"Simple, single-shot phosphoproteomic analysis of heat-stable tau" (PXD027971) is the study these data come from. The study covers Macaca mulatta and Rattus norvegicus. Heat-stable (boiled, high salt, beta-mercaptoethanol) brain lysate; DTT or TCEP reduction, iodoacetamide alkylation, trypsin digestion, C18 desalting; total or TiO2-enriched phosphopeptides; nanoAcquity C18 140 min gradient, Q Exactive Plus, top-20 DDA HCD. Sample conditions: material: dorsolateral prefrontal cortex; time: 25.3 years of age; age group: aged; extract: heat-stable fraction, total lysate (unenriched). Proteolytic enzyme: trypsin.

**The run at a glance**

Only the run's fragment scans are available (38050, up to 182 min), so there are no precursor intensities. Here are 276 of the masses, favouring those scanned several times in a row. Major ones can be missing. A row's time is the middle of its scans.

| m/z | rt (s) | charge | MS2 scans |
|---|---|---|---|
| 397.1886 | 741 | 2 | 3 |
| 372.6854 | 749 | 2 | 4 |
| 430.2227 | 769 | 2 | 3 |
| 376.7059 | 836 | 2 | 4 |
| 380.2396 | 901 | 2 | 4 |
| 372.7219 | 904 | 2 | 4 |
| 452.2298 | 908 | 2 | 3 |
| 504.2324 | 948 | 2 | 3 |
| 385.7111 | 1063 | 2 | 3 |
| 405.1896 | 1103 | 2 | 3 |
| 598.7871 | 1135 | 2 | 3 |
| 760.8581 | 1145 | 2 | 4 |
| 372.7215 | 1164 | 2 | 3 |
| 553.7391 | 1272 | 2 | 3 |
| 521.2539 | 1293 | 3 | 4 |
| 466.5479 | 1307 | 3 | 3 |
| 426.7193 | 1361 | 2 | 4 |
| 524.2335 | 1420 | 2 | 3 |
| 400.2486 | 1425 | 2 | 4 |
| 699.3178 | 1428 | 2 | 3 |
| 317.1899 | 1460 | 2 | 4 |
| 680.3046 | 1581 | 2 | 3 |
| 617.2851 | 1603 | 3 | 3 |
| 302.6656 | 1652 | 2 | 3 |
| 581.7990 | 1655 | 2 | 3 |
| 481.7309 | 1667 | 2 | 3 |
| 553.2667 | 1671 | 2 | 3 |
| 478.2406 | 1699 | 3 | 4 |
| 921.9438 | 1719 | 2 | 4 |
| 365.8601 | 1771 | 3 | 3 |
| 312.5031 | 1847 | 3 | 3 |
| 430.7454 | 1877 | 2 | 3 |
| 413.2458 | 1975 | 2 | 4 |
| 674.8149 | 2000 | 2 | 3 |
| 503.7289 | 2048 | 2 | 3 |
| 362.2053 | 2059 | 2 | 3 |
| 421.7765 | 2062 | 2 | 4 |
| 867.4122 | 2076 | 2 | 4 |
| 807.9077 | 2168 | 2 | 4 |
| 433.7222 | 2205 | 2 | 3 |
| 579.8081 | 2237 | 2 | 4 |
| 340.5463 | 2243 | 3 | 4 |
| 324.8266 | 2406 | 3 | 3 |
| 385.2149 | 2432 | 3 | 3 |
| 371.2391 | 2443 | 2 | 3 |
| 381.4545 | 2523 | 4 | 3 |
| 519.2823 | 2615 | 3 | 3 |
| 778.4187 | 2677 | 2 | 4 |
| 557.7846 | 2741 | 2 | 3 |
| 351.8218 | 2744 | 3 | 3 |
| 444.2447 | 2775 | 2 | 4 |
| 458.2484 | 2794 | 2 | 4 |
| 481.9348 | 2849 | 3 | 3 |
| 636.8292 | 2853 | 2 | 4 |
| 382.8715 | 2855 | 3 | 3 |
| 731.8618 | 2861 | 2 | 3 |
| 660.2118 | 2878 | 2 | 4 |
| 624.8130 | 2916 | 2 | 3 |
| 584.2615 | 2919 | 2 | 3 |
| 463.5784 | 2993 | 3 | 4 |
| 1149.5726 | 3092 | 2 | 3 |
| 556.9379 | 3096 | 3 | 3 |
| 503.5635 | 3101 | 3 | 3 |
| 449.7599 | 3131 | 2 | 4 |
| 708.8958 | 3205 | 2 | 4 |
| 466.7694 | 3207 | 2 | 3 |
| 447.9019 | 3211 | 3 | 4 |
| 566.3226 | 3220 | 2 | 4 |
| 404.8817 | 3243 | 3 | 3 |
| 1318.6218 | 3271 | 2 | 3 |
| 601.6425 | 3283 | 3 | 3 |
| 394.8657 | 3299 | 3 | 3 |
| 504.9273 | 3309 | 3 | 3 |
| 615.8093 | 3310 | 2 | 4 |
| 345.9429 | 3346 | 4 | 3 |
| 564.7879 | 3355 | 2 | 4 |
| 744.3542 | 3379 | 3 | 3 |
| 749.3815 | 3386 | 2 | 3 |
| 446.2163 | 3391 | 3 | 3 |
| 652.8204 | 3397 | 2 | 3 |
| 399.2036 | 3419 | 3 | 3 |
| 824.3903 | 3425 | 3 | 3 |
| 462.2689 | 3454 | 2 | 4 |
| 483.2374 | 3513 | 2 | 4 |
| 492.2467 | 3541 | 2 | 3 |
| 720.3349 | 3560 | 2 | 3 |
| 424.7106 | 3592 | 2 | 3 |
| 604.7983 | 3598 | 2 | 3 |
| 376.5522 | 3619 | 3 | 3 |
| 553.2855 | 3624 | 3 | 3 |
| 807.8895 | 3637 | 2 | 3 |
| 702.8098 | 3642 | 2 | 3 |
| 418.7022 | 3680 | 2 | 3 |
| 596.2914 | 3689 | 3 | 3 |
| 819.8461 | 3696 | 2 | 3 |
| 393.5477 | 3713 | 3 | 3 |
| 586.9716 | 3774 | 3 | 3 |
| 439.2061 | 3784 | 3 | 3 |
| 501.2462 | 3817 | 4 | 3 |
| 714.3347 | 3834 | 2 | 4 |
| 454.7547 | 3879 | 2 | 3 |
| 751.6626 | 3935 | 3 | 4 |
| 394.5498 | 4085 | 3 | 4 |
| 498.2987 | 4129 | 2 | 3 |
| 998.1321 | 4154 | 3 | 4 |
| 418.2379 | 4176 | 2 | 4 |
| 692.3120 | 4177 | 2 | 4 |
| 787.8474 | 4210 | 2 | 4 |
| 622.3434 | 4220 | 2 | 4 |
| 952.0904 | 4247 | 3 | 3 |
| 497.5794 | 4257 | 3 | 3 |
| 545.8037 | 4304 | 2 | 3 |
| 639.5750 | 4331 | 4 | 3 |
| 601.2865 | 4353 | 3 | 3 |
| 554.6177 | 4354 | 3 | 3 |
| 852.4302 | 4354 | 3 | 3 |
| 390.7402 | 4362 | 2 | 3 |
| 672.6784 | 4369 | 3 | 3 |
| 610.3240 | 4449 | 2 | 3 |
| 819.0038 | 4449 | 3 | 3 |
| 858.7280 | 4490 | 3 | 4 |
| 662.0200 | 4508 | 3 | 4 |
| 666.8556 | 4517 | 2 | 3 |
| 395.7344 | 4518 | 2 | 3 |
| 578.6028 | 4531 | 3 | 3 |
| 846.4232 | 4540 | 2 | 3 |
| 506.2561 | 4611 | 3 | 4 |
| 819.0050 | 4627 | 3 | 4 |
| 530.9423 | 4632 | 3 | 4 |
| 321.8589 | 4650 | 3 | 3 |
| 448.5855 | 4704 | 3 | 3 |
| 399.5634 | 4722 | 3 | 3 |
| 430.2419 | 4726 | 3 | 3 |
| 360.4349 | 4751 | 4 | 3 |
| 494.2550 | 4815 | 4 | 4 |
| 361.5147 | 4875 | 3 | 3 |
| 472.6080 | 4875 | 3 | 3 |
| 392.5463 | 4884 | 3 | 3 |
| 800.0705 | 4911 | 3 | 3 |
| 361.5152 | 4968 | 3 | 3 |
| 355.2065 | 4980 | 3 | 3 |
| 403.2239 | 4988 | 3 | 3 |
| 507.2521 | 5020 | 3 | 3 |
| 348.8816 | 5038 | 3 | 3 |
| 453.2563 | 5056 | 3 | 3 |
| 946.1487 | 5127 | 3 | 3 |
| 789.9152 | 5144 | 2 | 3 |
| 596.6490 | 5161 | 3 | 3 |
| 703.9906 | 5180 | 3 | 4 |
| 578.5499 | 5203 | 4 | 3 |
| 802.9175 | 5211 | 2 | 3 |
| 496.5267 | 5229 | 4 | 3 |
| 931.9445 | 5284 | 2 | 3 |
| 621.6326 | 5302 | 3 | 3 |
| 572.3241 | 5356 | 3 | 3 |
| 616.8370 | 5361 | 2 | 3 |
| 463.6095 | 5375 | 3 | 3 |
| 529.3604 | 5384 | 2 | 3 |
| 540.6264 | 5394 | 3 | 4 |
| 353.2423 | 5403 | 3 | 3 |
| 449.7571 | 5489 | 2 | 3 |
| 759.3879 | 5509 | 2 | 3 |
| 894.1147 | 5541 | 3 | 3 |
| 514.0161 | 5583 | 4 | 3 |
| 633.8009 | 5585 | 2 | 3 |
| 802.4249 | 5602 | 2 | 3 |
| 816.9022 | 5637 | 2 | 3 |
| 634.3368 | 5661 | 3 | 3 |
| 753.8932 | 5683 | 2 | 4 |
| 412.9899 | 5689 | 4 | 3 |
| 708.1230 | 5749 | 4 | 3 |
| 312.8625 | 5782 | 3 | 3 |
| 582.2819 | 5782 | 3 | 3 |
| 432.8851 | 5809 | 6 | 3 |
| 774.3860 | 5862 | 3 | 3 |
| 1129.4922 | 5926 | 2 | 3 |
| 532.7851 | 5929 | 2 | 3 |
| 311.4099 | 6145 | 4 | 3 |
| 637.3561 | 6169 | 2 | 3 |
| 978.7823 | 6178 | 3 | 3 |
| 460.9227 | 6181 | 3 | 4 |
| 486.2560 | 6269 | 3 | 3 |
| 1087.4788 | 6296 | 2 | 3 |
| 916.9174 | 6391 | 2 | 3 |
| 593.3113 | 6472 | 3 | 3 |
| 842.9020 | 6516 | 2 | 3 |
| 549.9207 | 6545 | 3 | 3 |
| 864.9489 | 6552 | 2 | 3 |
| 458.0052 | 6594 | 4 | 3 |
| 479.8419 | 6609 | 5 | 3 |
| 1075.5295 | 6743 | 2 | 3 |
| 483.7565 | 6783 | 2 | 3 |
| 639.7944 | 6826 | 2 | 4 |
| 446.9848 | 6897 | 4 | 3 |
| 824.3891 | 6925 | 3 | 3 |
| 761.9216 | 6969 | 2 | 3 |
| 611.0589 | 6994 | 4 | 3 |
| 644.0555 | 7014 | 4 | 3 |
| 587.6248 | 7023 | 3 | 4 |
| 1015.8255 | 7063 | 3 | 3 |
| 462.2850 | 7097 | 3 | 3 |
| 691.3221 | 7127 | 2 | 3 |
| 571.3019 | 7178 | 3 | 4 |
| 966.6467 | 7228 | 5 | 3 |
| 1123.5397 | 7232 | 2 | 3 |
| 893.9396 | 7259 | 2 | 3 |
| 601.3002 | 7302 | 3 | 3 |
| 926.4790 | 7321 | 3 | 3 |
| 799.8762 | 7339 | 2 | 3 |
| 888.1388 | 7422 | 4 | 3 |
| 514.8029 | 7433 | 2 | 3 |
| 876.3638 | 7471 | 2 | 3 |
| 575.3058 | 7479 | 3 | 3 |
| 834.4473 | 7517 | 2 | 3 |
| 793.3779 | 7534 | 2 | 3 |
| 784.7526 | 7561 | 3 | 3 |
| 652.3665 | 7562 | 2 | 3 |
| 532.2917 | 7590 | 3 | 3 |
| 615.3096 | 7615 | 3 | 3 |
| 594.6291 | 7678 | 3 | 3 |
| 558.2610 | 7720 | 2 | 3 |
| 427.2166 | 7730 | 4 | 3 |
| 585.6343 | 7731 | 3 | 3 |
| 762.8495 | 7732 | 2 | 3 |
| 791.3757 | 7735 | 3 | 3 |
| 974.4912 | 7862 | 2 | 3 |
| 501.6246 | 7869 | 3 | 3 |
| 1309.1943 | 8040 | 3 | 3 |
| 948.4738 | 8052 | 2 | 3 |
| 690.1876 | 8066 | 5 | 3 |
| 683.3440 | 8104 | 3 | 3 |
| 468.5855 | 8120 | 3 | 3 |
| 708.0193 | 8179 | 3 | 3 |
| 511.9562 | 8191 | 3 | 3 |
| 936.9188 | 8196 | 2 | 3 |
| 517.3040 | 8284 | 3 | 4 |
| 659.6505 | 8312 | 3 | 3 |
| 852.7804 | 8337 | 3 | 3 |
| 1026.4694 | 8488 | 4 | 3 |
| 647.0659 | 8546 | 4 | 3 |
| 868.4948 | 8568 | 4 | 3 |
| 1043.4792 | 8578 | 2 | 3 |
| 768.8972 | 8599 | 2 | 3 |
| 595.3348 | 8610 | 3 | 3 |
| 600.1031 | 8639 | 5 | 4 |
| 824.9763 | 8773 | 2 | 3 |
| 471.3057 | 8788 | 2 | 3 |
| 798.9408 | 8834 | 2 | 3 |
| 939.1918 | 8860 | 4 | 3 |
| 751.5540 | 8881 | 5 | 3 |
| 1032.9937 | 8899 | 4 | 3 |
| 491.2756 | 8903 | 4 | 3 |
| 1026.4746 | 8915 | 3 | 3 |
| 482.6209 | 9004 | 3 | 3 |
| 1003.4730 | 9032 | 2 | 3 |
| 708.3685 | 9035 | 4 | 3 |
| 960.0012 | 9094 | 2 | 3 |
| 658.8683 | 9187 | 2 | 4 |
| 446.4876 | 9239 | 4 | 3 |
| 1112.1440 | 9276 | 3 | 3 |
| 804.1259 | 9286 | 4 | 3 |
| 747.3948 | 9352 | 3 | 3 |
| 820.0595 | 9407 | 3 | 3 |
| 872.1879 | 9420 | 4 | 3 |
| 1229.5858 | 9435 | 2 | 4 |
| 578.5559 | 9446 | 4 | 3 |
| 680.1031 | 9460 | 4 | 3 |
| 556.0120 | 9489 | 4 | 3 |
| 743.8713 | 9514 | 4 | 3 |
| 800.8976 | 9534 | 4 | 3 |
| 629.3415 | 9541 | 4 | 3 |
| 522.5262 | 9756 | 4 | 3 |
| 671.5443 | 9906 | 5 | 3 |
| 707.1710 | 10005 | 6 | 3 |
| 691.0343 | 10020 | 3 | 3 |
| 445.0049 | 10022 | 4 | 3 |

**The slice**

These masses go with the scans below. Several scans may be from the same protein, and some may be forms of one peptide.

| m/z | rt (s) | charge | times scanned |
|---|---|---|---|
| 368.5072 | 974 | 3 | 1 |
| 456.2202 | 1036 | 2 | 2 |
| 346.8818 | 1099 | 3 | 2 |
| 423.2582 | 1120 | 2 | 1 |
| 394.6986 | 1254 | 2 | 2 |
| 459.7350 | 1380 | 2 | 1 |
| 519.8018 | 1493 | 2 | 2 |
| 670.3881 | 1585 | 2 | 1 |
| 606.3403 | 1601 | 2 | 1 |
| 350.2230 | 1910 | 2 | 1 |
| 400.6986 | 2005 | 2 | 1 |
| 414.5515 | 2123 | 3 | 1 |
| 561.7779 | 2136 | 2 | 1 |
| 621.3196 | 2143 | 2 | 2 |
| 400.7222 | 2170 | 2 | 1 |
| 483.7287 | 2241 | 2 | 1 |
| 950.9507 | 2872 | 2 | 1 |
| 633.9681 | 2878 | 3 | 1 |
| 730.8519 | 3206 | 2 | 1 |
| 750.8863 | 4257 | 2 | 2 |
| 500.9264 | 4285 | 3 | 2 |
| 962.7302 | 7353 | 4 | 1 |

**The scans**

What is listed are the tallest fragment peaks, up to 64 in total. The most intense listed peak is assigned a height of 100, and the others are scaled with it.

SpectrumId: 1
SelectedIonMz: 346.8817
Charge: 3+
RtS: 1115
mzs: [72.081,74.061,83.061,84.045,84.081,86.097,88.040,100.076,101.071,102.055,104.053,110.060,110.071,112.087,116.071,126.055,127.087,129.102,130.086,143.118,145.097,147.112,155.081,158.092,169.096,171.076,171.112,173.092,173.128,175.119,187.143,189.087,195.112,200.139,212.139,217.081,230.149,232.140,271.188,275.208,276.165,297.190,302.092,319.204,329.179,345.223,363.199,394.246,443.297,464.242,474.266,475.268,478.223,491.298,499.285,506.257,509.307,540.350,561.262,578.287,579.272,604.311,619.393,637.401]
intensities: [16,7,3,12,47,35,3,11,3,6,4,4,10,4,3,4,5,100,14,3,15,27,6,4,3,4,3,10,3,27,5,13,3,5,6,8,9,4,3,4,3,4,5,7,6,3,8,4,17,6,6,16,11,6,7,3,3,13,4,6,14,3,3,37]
Candidate: ATTKPPPAKK
Confidence in the match: 99%
Assignments:
- 74.06: y1++
- 84.08: imm(K-NH3)
- 129.10: y1-H2O
- 130.09: y1-NH3
- 145.10: a2
- 147.11: y1
- 155.08: b2-H2O
- 173.09: b2
- 275.21: y2
- 297.19: internal-PAK
- 319.20: y6++
- 394.25: internal-PPAK
- 443.30: y4
- 491.30: internal-PPPAK
- 499.29: b5
- 540.35: y5
- 637.40: y6

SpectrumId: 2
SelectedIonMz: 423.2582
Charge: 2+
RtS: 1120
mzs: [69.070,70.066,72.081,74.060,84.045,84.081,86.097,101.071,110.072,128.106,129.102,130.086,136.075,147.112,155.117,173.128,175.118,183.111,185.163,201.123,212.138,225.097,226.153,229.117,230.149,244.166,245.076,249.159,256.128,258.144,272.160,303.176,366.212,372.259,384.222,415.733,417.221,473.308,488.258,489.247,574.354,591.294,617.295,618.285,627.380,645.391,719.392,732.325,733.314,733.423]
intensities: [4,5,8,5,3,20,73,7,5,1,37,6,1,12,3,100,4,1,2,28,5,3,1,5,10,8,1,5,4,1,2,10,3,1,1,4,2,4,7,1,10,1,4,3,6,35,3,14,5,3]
Candidate: TVATTKPK
Confidence in the match: 99%
Assignments:
- 70.07: imm(P)
- 72.08: imm(V)
- 74.06: a1
- 84.08: imm(K-NH3)
- 129.10: y1-H2O
- 130.09: y1-NH3
- 147.11: y1
- 173.13: a2
- 183.11: b2-H2O
- 201.12: b2
- 212.14: internal-TK-H2O
- 226.15: y2-H2O
- 230.15: internal-TK
- 244.17: y2
- 272.16: b3
- 372.26: y3
- 473.31: y4
- 574.35: y5
- 627.38: y6-H2O
- 645.39: y6
Probably co-isolated: IDEANQR (2+, m/z 423.21): y1 175.12, b2 229.12, y2 303.18, y3 417.22, y4 488.26, y5 617.30, y6 732.33

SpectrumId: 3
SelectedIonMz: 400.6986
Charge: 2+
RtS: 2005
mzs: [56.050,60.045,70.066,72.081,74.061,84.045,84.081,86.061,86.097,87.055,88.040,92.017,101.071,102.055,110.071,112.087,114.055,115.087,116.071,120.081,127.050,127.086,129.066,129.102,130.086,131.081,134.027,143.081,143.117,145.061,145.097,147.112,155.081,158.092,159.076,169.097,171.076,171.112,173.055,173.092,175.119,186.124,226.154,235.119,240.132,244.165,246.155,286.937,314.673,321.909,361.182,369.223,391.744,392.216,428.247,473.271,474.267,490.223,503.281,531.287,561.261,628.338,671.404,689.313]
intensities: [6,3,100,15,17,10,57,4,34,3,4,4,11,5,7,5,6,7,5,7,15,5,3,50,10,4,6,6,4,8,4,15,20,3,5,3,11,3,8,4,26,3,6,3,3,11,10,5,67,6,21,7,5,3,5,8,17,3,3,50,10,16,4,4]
Candidate: GDPGLGER
Confidence in the match: 99%
Assignments:
- 70.07: imm(P)
- 84.05: imm(E-H2O)
- 86.10: imm(L/I)
- 88.04: imm(D)
- 102.06: imm(E)
- 112.09: imm(R-NH3)
- 127.09: internal-PG-CO
- 143.12: internal-GL-CO
- 145.06: a2
- 155.08: internal-PG
- 158.09: y1-NH3
- 171.11: internal-GL
- 173.06: b2
- 175.12: y1
- 314.67: y6++
- 361.18: y3
- 474.27: y4
- 531.29: y5
- 628.34: y6

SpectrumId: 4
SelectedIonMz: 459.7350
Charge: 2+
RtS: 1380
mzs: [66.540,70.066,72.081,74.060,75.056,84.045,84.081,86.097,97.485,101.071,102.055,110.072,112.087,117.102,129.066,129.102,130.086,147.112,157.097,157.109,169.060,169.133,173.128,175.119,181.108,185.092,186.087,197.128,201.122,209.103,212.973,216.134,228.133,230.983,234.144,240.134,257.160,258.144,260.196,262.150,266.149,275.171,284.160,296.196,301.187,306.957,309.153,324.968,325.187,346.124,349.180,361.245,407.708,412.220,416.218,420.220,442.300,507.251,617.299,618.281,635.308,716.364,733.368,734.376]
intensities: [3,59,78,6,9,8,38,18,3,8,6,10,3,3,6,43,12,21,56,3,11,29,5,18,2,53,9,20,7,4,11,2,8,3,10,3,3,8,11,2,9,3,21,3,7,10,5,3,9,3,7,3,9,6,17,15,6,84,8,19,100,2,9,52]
Candidate: SPVQSASSR
Confidence in the match: 99%
Assignments:
- 70.07: imm(P)
- 72.08: imm(V)
- 84.05: imm(Q-NH3)
- 101.07: imm(Q)
- 112.09: imm(R-NH3)
- 157.10: a2
- 157.11: y1-H2O
- 169.13: internal-PV-CO
- 175.12: y1
- 185.09: b2
- 197.13: internal-PV
- 228.13: internal-VQ
- 262.15: y2
- 266.15: b3-H2O
- 284.16: b3
- 309.15: y6-H2O++
- 325.19: internal-PVQ
- 349.18: y3
- 407.71: y8-NH3++
- 412.22: b4
- 416.22: y8++
- 420.22: y4
- 507.25: y5
- 617.30: y6-H2O
- 618.28: y6-NH3
- 635.31: y6
- 716.36: y7-H2O
- 734.38: y7

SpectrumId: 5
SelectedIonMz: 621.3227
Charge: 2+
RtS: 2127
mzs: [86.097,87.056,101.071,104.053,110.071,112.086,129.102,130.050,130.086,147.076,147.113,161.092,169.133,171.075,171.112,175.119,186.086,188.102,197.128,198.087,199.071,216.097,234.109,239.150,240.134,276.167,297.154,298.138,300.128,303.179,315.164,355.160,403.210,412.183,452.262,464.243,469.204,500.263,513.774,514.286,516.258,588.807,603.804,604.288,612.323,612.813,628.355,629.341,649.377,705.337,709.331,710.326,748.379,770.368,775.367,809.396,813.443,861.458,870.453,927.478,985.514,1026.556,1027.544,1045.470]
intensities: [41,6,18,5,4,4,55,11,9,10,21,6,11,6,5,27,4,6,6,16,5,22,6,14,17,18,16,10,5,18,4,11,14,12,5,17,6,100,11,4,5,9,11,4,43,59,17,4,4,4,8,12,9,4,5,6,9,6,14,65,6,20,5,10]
Candidate: QSVGGGQKPPMR
Confidence in the match: 99%
Assignments:
- 101.07: a1
- 104.05: imm(M)
- 112.09: imm(R-NH3)
- 175.12: y1
- 186.09: internal-GQ
- 188.10: a2
- 198.09: b2-H2O
- 199.07: b2-NH3
- 216.10: b2
- 297.15: b3-H2O
- 298.14: b3-NH3
- 300.13: internal-GGGQ
- 315.16: b3
- 355.16: b4-NH3
- 403.21: y3
- 412.18: b5-NH3
- 464.24: y9++
- 469.20: b6-NH3
- 500.26: y4
- 513.77: y10++
- 612.32: prec-H2O++
- 612.81: prec-NH3++
- 628.36: y5
- 813.44: y7
- 870.45: y8
- 927.48: y9
- 1026.56: y10

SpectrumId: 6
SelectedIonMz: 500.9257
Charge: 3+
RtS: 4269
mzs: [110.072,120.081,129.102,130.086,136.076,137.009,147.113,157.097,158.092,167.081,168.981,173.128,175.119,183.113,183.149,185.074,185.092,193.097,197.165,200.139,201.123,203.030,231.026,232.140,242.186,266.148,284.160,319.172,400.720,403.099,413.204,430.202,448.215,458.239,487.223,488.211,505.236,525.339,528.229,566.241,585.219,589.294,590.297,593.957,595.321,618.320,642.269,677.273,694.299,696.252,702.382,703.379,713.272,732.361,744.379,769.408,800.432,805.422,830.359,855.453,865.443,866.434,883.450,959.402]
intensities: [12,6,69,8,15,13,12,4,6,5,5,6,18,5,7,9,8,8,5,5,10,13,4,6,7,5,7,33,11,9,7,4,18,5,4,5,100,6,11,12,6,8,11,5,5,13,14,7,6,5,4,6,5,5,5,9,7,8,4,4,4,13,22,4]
Candidate: KIPSVEDNLGEGSR
Confidence in the match: 99%
Assignments:
- 157.10: internal-PS-CO
- 158.09: y1-NH3
- 167.08: internal-PS-H2O
- 175.12: y1
- 185.09: internal-PS
- 242.19: b2
- 266.15: internal-PSV-H2O
- 284.16: internal-PSV
- 319.17: y3
- 413.20: internal-PSVE
- 430.20: y4-H2O
- 448.22: y4
- 487.22: y5-H2O
- 488.21: y5-NH3
- 505.24: y5
- 525.34: b5
- 528.23: internal-PSVED
- 618.32: y6
- 642.27: internal-PSVEDN
- 732.36: y7
- 769.41: b7
- 830.36: y8-NH3
- 855.45: a8
- 865.44: b8-H2O
- 883.45: b8
- 959.40: y9-NH3

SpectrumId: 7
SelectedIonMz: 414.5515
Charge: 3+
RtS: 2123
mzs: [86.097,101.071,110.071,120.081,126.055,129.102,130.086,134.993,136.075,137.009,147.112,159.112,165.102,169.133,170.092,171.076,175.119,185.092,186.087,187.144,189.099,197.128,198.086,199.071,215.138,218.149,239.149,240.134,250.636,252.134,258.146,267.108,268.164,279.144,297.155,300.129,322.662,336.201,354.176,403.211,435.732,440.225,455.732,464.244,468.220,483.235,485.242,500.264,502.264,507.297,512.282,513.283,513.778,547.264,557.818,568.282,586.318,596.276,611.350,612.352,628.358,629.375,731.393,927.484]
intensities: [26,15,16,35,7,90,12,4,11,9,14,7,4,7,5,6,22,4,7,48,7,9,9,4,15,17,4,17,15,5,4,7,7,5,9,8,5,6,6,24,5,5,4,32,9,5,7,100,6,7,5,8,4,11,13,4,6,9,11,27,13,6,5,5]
Same neutral mass as scan 5, at another charge and at about the same time. Shared peaks include scan 5's y1, y3, y4, y5, y9, y9++ and y10++.
Candidate: QSVGGGQKPPMR
Confidence in the match: 99%
Assignments:
- 101.07: a1
- 175.12: y1
- 198.09: b2-H2O
- 199.07: b2-NH3
- 250.64: y4++
- 297.16: b3-H2O
- 300.13: internal-GGGQ
- 354.18: b4-H2O
- 403.21: y3
- 435.73: y8++
- 455.73: y9-NH3++
- 464.24: y9++
- 468.22: b6-H2O
- 483.24: y4-NH3
- 500.26: y4
- 513.78: y10++
- 596.28: b7-H2O
- 628.36: y5
- 927.48: y9

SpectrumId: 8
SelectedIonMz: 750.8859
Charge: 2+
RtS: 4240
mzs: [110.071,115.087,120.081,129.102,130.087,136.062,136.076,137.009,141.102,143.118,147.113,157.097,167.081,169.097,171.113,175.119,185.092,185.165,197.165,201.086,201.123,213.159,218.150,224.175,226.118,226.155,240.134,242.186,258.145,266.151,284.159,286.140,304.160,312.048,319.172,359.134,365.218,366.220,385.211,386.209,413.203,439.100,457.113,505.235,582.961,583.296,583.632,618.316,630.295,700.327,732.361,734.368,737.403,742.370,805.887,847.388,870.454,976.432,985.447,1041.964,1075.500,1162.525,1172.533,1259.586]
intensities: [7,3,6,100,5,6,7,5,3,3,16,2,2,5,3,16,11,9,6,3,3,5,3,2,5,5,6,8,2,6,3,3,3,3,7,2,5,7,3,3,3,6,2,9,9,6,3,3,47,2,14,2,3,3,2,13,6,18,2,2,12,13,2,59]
Same neutral mass as scan 6, at another charge and at about the same time. Recurring here: scan 6's b2, y1, y3, y5, y6 and y7.
Candidate: KIPSVEDNLGEGSR
Confidence in the match: 99%
Assignments:
- 143.12: internal-LG-CO
- 157.10: internal-PS-CO
- 167.08: internal-PS-H2O
- 171.11: internal-LG
- 175.12: y1
- 185.09: internal-PS
- 224.18: b2-H2O
- 242.19: b2
- 266.15: internal-PSV-H2O
- 284.16: internal-PSV
- 319.17: y3
- 385.21: b7++
- 413.20: internal-PSVE
- 505.24: y5
- 618.32: y6
- 630.30: y12++
- 732.36: y7
- 742.37: prec-NH3++
- 847.39: y8
- 976.43: y9
- 1075.50: y10
- 1162.53: y11
- 1259.59: y12

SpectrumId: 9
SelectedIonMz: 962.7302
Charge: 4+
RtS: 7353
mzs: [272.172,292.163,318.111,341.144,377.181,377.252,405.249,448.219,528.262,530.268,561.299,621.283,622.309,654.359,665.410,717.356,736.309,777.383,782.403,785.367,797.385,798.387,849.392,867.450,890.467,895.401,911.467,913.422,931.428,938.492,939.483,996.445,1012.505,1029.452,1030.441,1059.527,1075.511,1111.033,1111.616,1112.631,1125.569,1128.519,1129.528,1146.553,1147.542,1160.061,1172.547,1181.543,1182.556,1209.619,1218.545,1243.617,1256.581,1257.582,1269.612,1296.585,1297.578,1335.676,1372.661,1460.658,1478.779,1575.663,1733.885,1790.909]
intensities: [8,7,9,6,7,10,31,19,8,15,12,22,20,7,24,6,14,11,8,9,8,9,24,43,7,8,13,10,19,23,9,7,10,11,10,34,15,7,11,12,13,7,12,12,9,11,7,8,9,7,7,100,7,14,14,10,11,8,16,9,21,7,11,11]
Candidate: ALDEVTSSQPPPLPPPPPPAQETQEPSPILDSEETR isolated at M+1
Confidence in the match: 90%
Assignments:
- 292.16: internal-PPP
- 405.25: internal-PPPL
- 528.26: b5
- 530.27: y9++
- 621.28: y5
- 622.31: y11++
- 736.31: y6
- 785.37: b8-H2O
- 849.39: y7
- 913.42: b9-H2O
- 931.43: b9
- 1059.53: y9
- 1111.03: y20++
- 1129.53: y10-NH3
- 1146.55: y10
- 1243.62: y11
- 1335.68: b13
- 1372.66: y12

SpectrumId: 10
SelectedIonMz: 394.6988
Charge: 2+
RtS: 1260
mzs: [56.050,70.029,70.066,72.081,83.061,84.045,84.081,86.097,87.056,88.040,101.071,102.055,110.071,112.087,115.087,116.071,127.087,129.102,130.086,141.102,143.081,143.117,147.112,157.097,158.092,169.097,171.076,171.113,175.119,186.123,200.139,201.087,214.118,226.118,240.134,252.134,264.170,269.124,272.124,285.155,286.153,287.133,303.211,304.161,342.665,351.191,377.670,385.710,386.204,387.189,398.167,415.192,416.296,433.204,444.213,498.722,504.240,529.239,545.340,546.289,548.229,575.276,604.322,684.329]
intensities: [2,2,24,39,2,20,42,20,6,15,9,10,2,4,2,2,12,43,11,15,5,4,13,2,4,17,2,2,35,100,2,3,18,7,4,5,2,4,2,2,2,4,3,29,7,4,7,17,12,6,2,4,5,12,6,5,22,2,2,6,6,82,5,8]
Candidate: NVAAEER
Confidence in the match: 99%
Assignments:
- 72.08: imm(V)
- 84.05: imm(E-H2O)
- 87.06: a1
- 102.06: imm(E)
- 112.09: imm(R-NH3)
- 115.09: internal-AA-CO
- 143.08: internal-AA
- 143.12: internal-VA-CO
- 158.09: y1-NH3
- 171.11: internal-VA
- 175.12: y1
- 186.12: a2
- 201.09: internal-AE
- 214.12: b2
- 272.12: internal-AAE
- 285.16: b3
- 286.15: y2-H2O
- 287.13: y2-NH3
- 304.16: y2
- 415.19: y3-H2O
- 433.20: y3
- 504.24: y4
- 575.28: y5

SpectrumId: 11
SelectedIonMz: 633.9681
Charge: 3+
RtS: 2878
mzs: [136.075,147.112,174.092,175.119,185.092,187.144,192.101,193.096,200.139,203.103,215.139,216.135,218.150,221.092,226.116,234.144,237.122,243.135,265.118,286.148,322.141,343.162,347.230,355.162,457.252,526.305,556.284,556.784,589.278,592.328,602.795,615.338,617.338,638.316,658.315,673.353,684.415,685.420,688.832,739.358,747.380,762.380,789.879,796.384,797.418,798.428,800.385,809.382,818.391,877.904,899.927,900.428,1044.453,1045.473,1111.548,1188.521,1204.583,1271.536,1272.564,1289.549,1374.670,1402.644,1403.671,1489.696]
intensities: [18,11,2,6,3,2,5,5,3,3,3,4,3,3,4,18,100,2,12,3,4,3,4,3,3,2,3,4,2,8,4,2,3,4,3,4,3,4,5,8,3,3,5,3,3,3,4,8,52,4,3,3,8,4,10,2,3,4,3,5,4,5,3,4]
Candidate: TYGTTTAPRDEDGSTLSK
Confidence in the match: 99%
Assignments:
- 136.08: imm(Y)
- 147.11: y1
- 185.09: internal-TT-H2O
- 187.14: internal-TL-CO
- 193.10: internal-YG-CO
- 203.10: internal-TT
- 215.14: internal-TL
- 216.14: y2-H2O
- 221.09: internal-YG
- 234.14: y2
- 237.12: a2
- 265.12: b2
- 322.14: b3
- 347.23: y3
- 592.33: y6
- 602.80: y11++
- 638.32: y12++
- 688.83: y13++
- 739.36: y14++
- 789.88: y15++
- 809.38: y16-H2O++
- 818.39: y16++
- 899.93: y17++
- 900.43: y17++ isotope
- 1204.58: y11

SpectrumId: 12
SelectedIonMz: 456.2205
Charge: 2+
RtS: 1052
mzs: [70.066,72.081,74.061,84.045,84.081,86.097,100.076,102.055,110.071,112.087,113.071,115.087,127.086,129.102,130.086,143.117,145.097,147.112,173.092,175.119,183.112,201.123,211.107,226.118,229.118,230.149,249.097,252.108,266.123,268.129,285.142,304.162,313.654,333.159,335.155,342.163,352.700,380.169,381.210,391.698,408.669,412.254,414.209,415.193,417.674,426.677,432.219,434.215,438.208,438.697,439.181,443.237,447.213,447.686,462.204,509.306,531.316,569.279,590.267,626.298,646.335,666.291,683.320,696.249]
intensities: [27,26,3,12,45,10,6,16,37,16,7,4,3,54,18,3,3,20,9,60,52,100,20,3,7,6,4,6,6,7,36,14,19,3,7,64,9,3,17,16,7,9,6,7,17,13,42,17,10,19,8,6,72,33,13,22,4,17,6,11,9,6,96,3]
Candidate: EVGGHQER
Confidence in the match: 99%
Assignments:
- 72.08: imm(V)
- 84.05: imm(E-H2O)
- 102.06: a1
- 110.07: imm(H)
- 112.09: imm(R-NH3)
- 175.12: y1
- 201.12: a2
- 211.11: b2-H2O
- 229.12: b2
- 252.11: internal-GGH
- 266.12: internal-HQ
- 268.13: b3-H2O
- 285.14: y4++
- 304.16: y2
- 313.65: y5++
- 333.16: y6-H2O++
- 342.16: y6++
- 380.17: internal-GGHQ
- 391.70: y7++
- 414.21: y3-H2O
- 415.19: y3-NH3
- 432.22: y3
- 447.21: prec-H2O++
- 462.20: b5-H2O
- 569.28: y4
- 590.27: b6-H2O
- 626.30: y5
- 666.29: y6-NH3
- 683.32: y6

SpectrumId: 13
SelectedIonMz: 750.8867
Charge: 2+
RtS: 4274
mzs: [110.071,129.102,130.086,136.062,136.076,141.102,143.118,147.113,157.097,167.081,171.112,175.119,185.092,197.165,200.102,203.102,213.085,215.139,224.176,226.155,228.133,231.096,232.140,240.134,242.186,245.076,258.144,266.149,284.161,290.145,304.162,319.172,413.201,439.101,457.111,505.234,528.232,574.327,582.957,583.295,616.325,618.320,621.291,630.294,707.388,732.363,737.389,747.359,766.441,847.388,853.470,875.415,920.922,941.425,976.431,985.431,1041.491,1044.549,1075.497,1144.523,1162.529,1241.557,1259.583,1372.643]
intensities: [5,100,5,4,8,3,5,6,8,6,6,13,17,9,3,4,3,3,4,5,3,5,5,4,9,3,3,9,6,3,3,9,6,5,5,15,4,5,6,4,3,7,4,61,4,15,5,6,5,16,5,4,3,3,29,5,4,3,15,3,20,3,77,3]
Same precursor as scan 8. The peaks in common include scan 8's y6, y7, y8, y9, y10, y11, y12 and y12++.
Candidate: KIPSVEDNLGEGSR
Confidence in the match: 99%
Assignments:
- 143.12: internal-LG-CO
- 157.10: internal-PS-CO
- 167.08: internal-PS-H2O
- 171.11: internal-LG
- 175.12: y1
- 185.09: internal-PS
- 224.18: b2-H2O
- 228.13: internal-NL
- 242.19: b2
- 245.08: internal-ED
- 266.15: internal-PSV-H2O
- 284.16: internal-PSV
- 319.17: y3
- 413.20: internal-PSVE
- 505.23: y5
- 528.23: internal-PSVED
- 583.30: b11-NH3++
- 618.32: y6
- 621.29: y12-H2O++
- 630.29: y12++
- 732.36: y7
- 847.39: y8
- 976.43: y9
- 1075.50: y10
- 1144.52: y11-H2O
- 1162.53: y11
- 1259.58: y12

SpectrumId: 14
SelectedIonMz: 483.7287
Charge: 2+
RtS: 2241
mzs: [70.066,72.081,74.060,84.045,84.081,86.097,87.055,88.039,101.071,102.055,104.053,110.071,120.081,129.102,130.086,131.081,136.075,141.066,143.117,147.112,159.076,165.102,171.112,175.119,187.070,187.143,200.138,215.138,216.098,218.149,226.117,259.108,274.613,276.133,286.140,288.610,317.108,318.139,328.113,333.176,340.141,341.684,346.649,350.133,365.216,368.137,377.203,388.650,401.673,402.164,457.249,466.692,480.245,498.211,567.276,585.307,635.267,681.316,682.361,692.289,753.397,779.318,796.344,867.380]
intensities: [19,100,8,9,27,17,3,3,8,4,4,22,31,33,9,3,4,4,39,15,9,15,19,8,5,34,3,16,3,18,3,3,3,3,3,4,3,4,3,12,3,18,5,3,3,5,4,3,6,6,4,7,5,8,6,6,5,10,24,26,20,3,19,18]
Candidate: VADNSFDAK
Confidence in the match: 99%
Assignments:
- 72.08: imm(V)
- 84.08: imm(K-NH3)
- 87.06: imm(N)
- 88.04: imm(D)
- 120.08: imm(F)
- 129.10: y1-H2O
- 130.09: y1-NH3
- 143.12: a2
- 147.11: y1
- 159.08: internal-AD-CO
- 171.11: b2
- 187.07: internal-AD
- 200.14: y2-H2O
- 218.15: y2
- 286.14: b3
- 317.11: internal-DNS
- 333.18: y3
- 350.13: internal-SFD
- 480.25: y4
- 567.28: y5
- 681.32: y6
- 779.32: y7-NH3
- 796.34: y7
- 867.38: y8

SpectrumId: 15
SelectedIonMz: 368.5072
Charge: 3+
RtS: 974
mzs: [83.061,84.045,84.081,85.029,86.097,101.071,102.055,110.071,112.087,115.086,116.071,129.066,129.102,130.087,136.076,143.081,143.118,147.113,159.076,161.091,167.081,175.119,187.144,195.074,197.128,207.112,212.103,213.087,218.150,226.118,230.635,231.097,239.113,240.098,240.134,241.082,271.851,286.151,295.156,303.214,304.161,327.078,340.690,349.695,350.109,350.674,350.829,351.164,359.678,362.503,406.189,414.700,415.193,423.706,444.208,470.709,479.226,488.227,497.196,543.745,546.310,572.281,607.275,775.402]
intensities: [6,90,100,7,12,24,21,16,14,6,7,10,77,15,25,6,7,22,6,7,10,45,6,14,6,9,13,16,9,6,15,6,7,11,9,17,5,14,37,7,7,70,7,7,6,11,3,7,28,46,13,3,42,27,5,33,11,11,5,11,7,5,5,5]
Candidate: QEQEERER
Confidence in the match: 99%
Assignments:
- 84.05: imm(E-H2O)
- 101.07: a1
- 102.06: imm(E)
- 112.09: imm(R-NH3)
- 175.12: y1
- 230.64: y3++
- 240.10: b2-H2O
- 241.08: b2-NH3
- 286.15: y2-H2O
- 295.16: y4++
- 304.16: y2
- 350.67: y5-H2O++
- 351.16: y5-NH3++
- 359.68: y5++
- 362.50: prec-H2O+++
- 414.70: y6-H2O++
- 415.19: y6-NH3++
- 423.71: y6++
- 479.23: y7-H2O++
- 488.23: y7++
- 497.20: b4-H2O
- 572.28: y4-NH3

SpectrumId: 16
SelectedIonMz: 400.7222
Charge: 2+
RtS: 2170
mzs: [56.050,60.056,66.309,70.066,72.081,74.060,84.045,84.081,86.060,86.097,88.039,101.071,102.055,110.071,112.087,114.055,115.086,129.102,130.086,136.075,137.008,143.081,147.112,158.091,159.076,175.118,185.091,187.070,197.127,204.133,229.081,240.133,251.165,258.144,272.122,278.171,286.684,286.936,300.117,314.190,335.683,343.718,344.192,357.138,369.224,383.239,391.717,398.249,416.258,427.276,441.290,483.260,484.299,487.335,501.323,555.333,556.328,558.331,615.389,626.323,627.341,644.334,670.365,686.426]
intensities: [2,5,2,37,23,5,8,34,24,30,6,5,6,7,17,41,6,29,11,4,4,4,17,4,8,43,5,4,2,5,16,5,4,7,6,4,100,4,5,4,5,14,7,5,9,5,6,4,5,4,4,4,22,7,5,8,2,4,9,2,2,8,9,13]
Candidate: [+42.0106]-ADAGLRR
Confidence in the match: 99%
Assignments:
- 86.06: a1
- 86.10: imm(L/I)
- 88.04: imm(D)
- 112.09: imm(R-NH3)
- 114.06: b1
- 158.09: y1-NH3
- 159.08: internal-DA-CO
- 175.12: y1
- 187.07: internal-DA
- 229.08: b2
- 251.17: y4++
- 272.12: a3
- 278.17: y5-NH3++
- 286.68: y5++
- 300.12: b3
- 314.19: y2-NH3
- 335.68: y6-NH3++
- 344.19: y6++
- 357.14: b4
- 391.72: prec-H2O++
- 398.25: internal-AGLR
- 427.28: y3-NH3
- 484.30: y4-NH3
- 501.32: y4
- 555.33: y5-NH3
- 626.32: b6
- 670.37: y6-NH3

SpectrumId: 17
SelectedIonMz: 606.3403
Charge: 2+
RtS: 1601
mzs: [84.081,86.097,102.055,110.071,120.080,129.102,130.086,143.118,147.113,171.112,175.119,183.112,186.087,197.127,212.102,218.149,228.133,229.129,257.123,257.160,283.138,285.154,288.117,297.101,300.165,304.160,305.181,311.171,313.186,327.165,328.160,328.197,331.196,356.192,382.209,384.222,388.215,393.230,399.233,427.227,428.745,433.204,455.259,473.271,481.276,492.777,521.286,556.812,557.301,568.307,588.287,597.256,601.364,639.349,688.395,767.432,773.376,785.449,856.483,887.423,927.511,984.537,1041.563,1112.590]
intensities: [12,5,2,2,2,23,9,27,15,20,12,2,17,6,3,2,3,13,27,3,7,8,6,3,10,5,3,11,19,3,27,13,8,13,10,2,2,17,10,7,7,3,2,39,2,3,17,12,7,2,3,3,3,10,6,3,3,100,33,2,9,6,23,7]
Candidate: VAGGAAPSKPASAK
Confidence in the match: 99%
Assignments:
- 84.08: imm(K-NH3)
- 129.10: y1-H2O
- 130.09: y1-NH3
- 143.12: a2
- 147.11: y1
- 171.11: b2
- 186.09: internal-AGG
- 218.15: y2
- 228.13: b3
- 257.12: internal-AGGA
- 257.16: a4
- 285.15: b4
- 305.18: y3
- 313.19: internal-PSK
- 327.17: internal-AAPS
- 328.20: a5
- 356.19: b5
- 384.22: y8-H2O++
- 393.23: y8++
- 399.23: a6
- 427.23: b6
- 428.75: y9++
- 455.26: y5-H2O
- 473.27: y5
- 481.28: internal-PSKPA
- 492.78: y11++
- 521.29: y12++
- 556.81: y13++
- 568.31: internal-PSKPAS
- 601.36: y6
- 688.40: y7
- 767.43: y8-H2O
- 785.45: y8
- 856.48: y9
- 927.51: y10
- 984.54: y11
- 1041.56: y12
- 1112.59: y13

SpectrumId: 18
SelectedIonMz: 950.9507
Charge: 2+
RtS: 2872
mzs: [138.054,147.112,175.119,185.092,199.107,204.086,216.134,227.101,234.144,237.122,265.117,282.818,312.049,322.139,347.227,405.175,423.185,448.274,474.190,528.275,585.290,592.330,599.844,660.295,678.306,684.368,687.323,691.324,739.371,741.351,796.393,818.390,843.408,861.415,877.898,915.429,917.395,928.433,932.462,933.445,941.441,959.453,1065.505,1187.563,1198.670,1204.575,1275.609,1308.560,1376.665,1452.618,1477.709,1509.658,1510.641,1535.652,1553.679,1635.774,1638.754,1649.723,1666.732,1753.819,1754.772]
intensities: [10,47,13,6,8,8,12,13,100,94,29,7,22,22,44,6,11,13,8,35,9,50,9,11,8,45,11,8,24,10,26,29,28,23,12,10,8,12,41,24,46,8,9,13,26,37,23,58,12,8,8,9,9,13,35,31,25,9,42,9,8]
Candidate: TYGTTTAPRDEDGSTLSK isolated at M+1
Confidence in the match: 99%
Assignments:
- 147.11: y1
- 216.13: y2-H2O
- 234.14: y2
- 237.12: a2
- 265.12: b2
- 322.14: b3
- 347.23: y3
- 405.18: b4-H2O
- 423.19: b4
- 448.27: y4
- 592.33: y6
- 678.31: b7-H2O
- 818.39: y16++
- 941.44: prec-H2O++
- 1204.58: y11
- 1275.61: y12
- 1308.56: b12
- 1376.67: y13
- 1452.62: b14
- 1477.71: y14
- 1535.65: b15-H2O
- 1553.68: b15
- 1635.77: y16
- 1638.75: a16
- 1649.72: b16-NH3
- 1666.73: b16

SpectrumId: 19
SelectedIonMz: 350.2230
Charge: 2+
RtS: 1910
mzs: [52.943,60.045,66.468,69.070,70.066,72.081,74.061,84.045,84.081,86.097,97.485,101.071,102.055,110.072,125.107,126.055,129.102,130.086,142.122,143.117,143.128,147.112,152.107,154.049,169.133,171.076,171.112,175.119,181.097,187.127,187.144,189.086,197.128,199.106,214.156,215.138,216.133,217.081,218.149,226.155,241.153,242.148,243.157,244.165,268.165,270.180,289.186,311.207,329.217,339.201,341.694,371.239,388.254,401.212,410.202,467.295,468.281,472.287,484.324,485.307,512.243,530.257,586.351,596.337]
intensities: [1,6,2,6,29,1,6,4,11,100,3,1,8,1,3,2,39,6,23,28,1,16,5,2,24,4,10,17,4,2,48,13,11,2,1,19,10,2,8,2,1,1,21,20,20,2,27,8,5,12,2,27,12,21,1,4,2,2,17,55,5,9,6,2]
Candidate: ITPVAAK
Confidence in the match: 99%
Assignments:
- 70.07: imm(P)
- 72.08: imm(V)
- 74.06: imm(T)
- 84.08: imm(K-NH3)
- 86.10: imm(L/I)
- 129.10: y1-H2O
- 130.09: y1-NH3
- 143.12: internal-VA-CO
- 147.11: y1
- 171.11: internal-VA
- 181.10: internal-TP-H2O
- 187.14: a2
- 197.13: b2-H2O
- 199.11: internal-TP
- 215.14: b2
- 218.15: y2
- 242.15: internal-VAA
- 243.16: y5++
- 268.17: internal-PVA
- 289.19: y3
- 339.20: internal-PVAA
- 388.25: y4
- 468.28: y5-NH3
- 485.31: y5
- 586.35: y6

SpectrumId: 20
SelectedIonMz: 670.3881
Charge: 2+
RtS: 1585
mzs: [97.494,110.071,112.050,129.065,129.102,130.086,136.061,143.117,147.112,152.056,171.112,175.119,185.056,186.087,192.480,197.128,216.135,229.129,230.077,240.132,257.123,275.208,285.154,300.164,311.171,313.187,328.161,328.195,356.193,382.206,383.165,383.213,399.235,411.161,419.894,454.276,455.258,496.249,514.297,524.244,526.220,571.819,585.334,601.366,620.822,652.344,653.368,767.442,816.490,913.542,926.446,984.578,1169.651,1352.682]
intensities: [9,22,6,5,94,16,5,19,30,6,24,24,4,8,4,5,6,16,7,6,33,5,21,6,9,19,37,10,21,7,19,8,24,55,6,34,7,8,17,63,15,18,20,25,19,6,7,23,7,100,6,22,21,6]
Compared with scan 17, the neutral mass is about 128.10 Da heavier. The peaks in common include scan 17's b2, b4, b5 and y1. Shifted by that mass: that scan's y5 to 601.37 (y6 here), y7 to 816.49 (y8 here), y8 to 913.54 (y9 here), y9 to 984.58 (y10 here), y12 to 1169.65 (y13 here).
Candidate: VAGGAAPSKPASAKK
Confidence in the match: 99%
Assignments:
- 129.10: y1-H2O
- 130.09: y1-NH3
- 143.12: a2
- 147.11: y1
- 171.11: b2
- 186.09: internal-AGG
- 240.13: internal-AAP
- 257.12: internal-AGGA
- 275.21: y2
- 285.15: b4
- 313.19: internal-PSK
- 328.20: a5
- 356.19: b5
- 455.26: internal-PASAK
- 585.33: y13++
- 601.37: y6
- 816.49: y8
- 913.54: y9
- 984.58: y10
- 1169.65: y13

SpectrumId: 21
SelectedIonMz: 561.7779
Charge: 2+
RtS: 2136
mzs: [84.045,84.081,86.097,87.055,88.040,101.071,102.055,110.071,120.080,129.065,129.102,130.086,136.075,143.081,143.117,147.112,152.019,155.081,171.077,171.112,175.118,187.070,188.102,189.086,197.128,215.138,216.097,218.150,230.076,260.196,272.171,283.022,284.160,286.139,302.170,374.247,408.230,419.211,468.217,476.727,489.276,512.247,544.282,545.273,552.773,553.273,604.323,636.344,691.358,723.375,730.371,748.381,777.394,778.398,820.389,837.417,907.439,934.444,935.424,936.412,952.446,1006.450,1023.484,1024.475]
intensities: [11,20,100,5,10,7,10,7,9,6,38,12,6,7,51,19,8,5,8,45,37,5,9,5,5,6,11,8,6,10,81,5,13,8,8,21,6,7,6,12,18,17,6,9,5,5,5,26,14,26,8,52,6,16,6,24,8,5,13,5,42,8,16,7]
Relative to scan 14, the neutral mass is about 156.10 Da heavier. Recurring here: that scan's b2 and b3. Shifted by that mass: that scan's y2 to 374.25 (y3 here), y3 to 489.28 (y4 here), y4 to 636.34 (y5 here), y5 to 723.38 (y6 here), y6 to 837.42 (y7 here).
Candidate: VADNSFDAKR
Confidence in the match: 99%
Assignments:
- 84.08: imm(K-NH3)
- 87.06: imm(N)
- 88.04: imm(D)
- 120.08: imm(F)
- 143.12: a2
- 171.11: b2
- 175.12: y1
- 187.07: internal-AD
- 230.08: internal-DN
- 286.14: b3
- 374.25: y3
- 419.21: y7++
- 468.22: y8-NH3++
- 476.73: y8++
- 489.28: y4
- 512.25: y9++
- 552.77: prec-H2O++
- 553.27: prec-H2O++ isotope
- 636.34: y5
- 723.38: y6
- 820.39: y7-NH3
- 837.42: y7
- 935.42: y8-NH3
- 952.45: y8
- 1006.45: y9-NH3
- 1023.48: y9

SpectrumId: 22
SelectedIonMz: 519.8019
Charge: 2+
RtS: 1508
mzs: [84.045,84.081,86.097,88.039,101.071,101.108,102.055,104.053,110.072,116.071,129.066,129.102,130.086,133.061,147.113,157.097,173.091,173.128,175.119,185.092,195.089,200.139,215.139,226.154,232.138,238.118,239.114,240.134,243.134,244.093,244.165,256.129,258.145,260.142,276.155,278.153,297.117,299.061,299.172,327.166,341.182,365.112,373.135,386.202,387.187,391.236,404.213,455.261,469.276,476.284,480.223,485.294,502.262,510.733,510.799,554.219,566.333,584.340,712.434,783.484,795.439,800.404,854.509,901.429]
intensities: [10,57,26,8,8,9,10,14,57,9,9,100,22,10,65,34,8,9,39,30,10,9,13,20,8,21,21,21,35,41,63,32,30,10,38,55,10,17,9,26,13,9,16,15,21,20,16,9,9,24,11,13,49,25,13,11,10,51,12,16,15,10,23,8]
Candidate: SPAAKPAATPK
Confidence in the match: 99%
Assignments:
- 84.08: imm(K-NH3)
- 101.11: imm(K)
- 129.10: y1-H2O
- 130.09: y1-NH3
- 147.11: y1
- 157.10: a2
- 185.09: b2
- 226.15: y2-H2O
- 238.12: b3-H2O
- 240.13: internal-PAA
- 244.17: y2
- 256.13: b3
- 299.17: a4
- 327.17: b4
- 341.18: internal-PAAT
- 455.26: b5
- 469.28: y5-H2O
- 476.28: y10++
- 510.80: prec-H2O++
- 566.33: y6-H2O
- 584.34: y6
- 712.43: y7
- 795.44: b9
- 854.51: y9

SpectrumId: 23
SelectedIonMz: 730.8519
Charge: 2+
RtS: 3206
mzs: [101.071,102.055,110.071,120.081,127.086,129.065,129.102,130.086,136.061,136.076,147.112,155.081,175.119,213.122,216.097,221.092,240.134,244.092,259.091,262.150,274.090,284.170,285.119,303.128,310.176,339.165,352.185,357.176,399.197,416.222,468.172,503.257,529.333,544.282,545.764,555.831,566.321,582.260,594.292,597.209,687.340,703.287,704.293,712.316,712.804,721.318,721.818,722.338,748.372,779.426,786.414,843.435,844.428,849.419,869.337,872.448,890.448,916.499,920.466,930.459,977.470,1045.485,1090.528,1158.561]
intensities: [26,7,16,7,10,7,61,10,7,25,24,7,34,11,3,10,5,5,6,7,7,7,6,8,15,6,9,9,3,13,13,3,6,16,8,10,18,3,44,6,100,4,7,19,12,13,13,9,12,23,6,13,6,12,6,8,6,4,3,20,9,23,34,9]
Candidate: SSQLDSGVPSSPGSR
Confidence in the match: 99%
Assignments:
- 101.07: imm(Q)
- 175.12: y1
- 262.15: y2
- 285.12: b3-H2O
- 303.13: b3
- 357.18: internal-QLD
- 399.20: y4-NH3
- 416.22: b4
- 503.26: y5
- 687.34: y7
- 722.34: prec-NH3++
- 786.41: y8
- 843.44: y9
- 930.46: y10
- 1045.49: b11
- 1158.56: y12

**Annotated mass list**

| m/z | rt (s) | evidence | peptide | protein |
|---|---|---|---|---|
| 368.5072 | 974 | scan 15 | QEQEERER | DBN1 |
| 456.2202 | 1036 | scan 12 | EVGGHQER | 182 kDa tankyrase-1-binding protein (G7NDB3) |
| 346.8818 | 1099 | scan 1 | ATTKPPPAKK | NOLC1 |
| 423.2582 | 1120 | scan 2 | TVATTKPK | NOLC1 |
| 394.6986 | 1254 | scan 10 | NVAAEER | BAG3 |
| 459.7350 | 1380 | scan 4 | SPVQSASSR | BAG3 |
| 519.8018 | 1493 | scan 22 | SPAAKPAATPK | NOLC1 |
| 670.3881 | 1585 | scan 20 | VAGGAAPSKPASAKK | NOLC1 |
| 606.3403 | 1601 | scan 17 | VAGGAAPSKPASAK | NOLC1 |
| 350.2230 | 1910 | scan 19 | ITPVAAK | NOLC1 |
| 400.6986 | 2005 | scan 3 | GDPGLGER | 182 kDa tankyrase-1-binding protein (G7NDB3) |
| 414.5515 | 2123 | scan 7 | QSVGGGQKPPMR | NOLC1 |
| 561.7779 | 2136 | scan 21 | VADNSFDAKR | NOLC1 |
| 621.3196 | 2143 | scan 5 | QSVGGGQKPPMR | NOLC1 |
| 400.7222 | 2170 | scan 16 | [+42.0106]-ADAGLRR | NOLC1 |
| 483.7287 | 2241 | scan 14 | VADNSFDAK | NOLC1 |
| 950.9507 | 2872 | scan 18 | TYGTTTAPRDEDGSTLSK isolated at M+1 | 182 kDa tankyrase-1-binding protein (G7NDB3) |
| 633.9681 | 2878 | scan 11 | TYGTTTAPRDEDGSTLSK | 182 kDa tankyrase-1-binding protein (G7NDB3) |
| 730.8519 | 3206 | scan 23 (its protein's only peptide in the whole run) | SSQLDSGVPSSPGSR | USP31 (rests on one peptide) |
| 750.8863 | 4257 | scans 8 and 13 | KIPSVEDNLGEGSR | 182 kDa tankyrase-1-binding protein (G7NDB3) |
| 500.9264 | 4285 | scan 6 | KIPSVEDNLGEGSR | 182 kDa tankyrase-1-binding protein (G7NDB3) |
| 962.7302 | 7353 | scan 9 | ALDEVTSSQPPPLPPPPPPAQETQEPSPILDSEETR isolated at M+1 | DBN1 |

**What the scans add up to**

- Scans 1, 2, 5, 7, 14, 16, 17, 19, 20, 21 and 22: 10 peptides of Nucleolar and coiled-body phosphoprotein 1 (NOLC1, H9G1U0). These scans cover residues 2-8, 190-196, 350-359, 399-421, 443-450, 502-516 and 644-653 of its 704 residues.
- Scans 3, 6, 8, 11, 12, 13 and 18: 4 peptides of 182 kDa tankyrase-1-binding protein (EGK_06231, G7NDB3). These scans cover residues 201-218, 767-774, 1003-1016 and 1058-1065 of its 1731 residues.
- Scans 4 and 10: 2 peptides of BAG family molecular chaperone regulator 3 (BAG3, H9ZFL5). These scans cover residues 268-276 and 389-395 of its 575 residues.
- Scans 9 and 15: 2 peptides of Drebrin (DBN1, F6WFH5). These scans cover residues 216-223 and 401-436 of its 695 residues.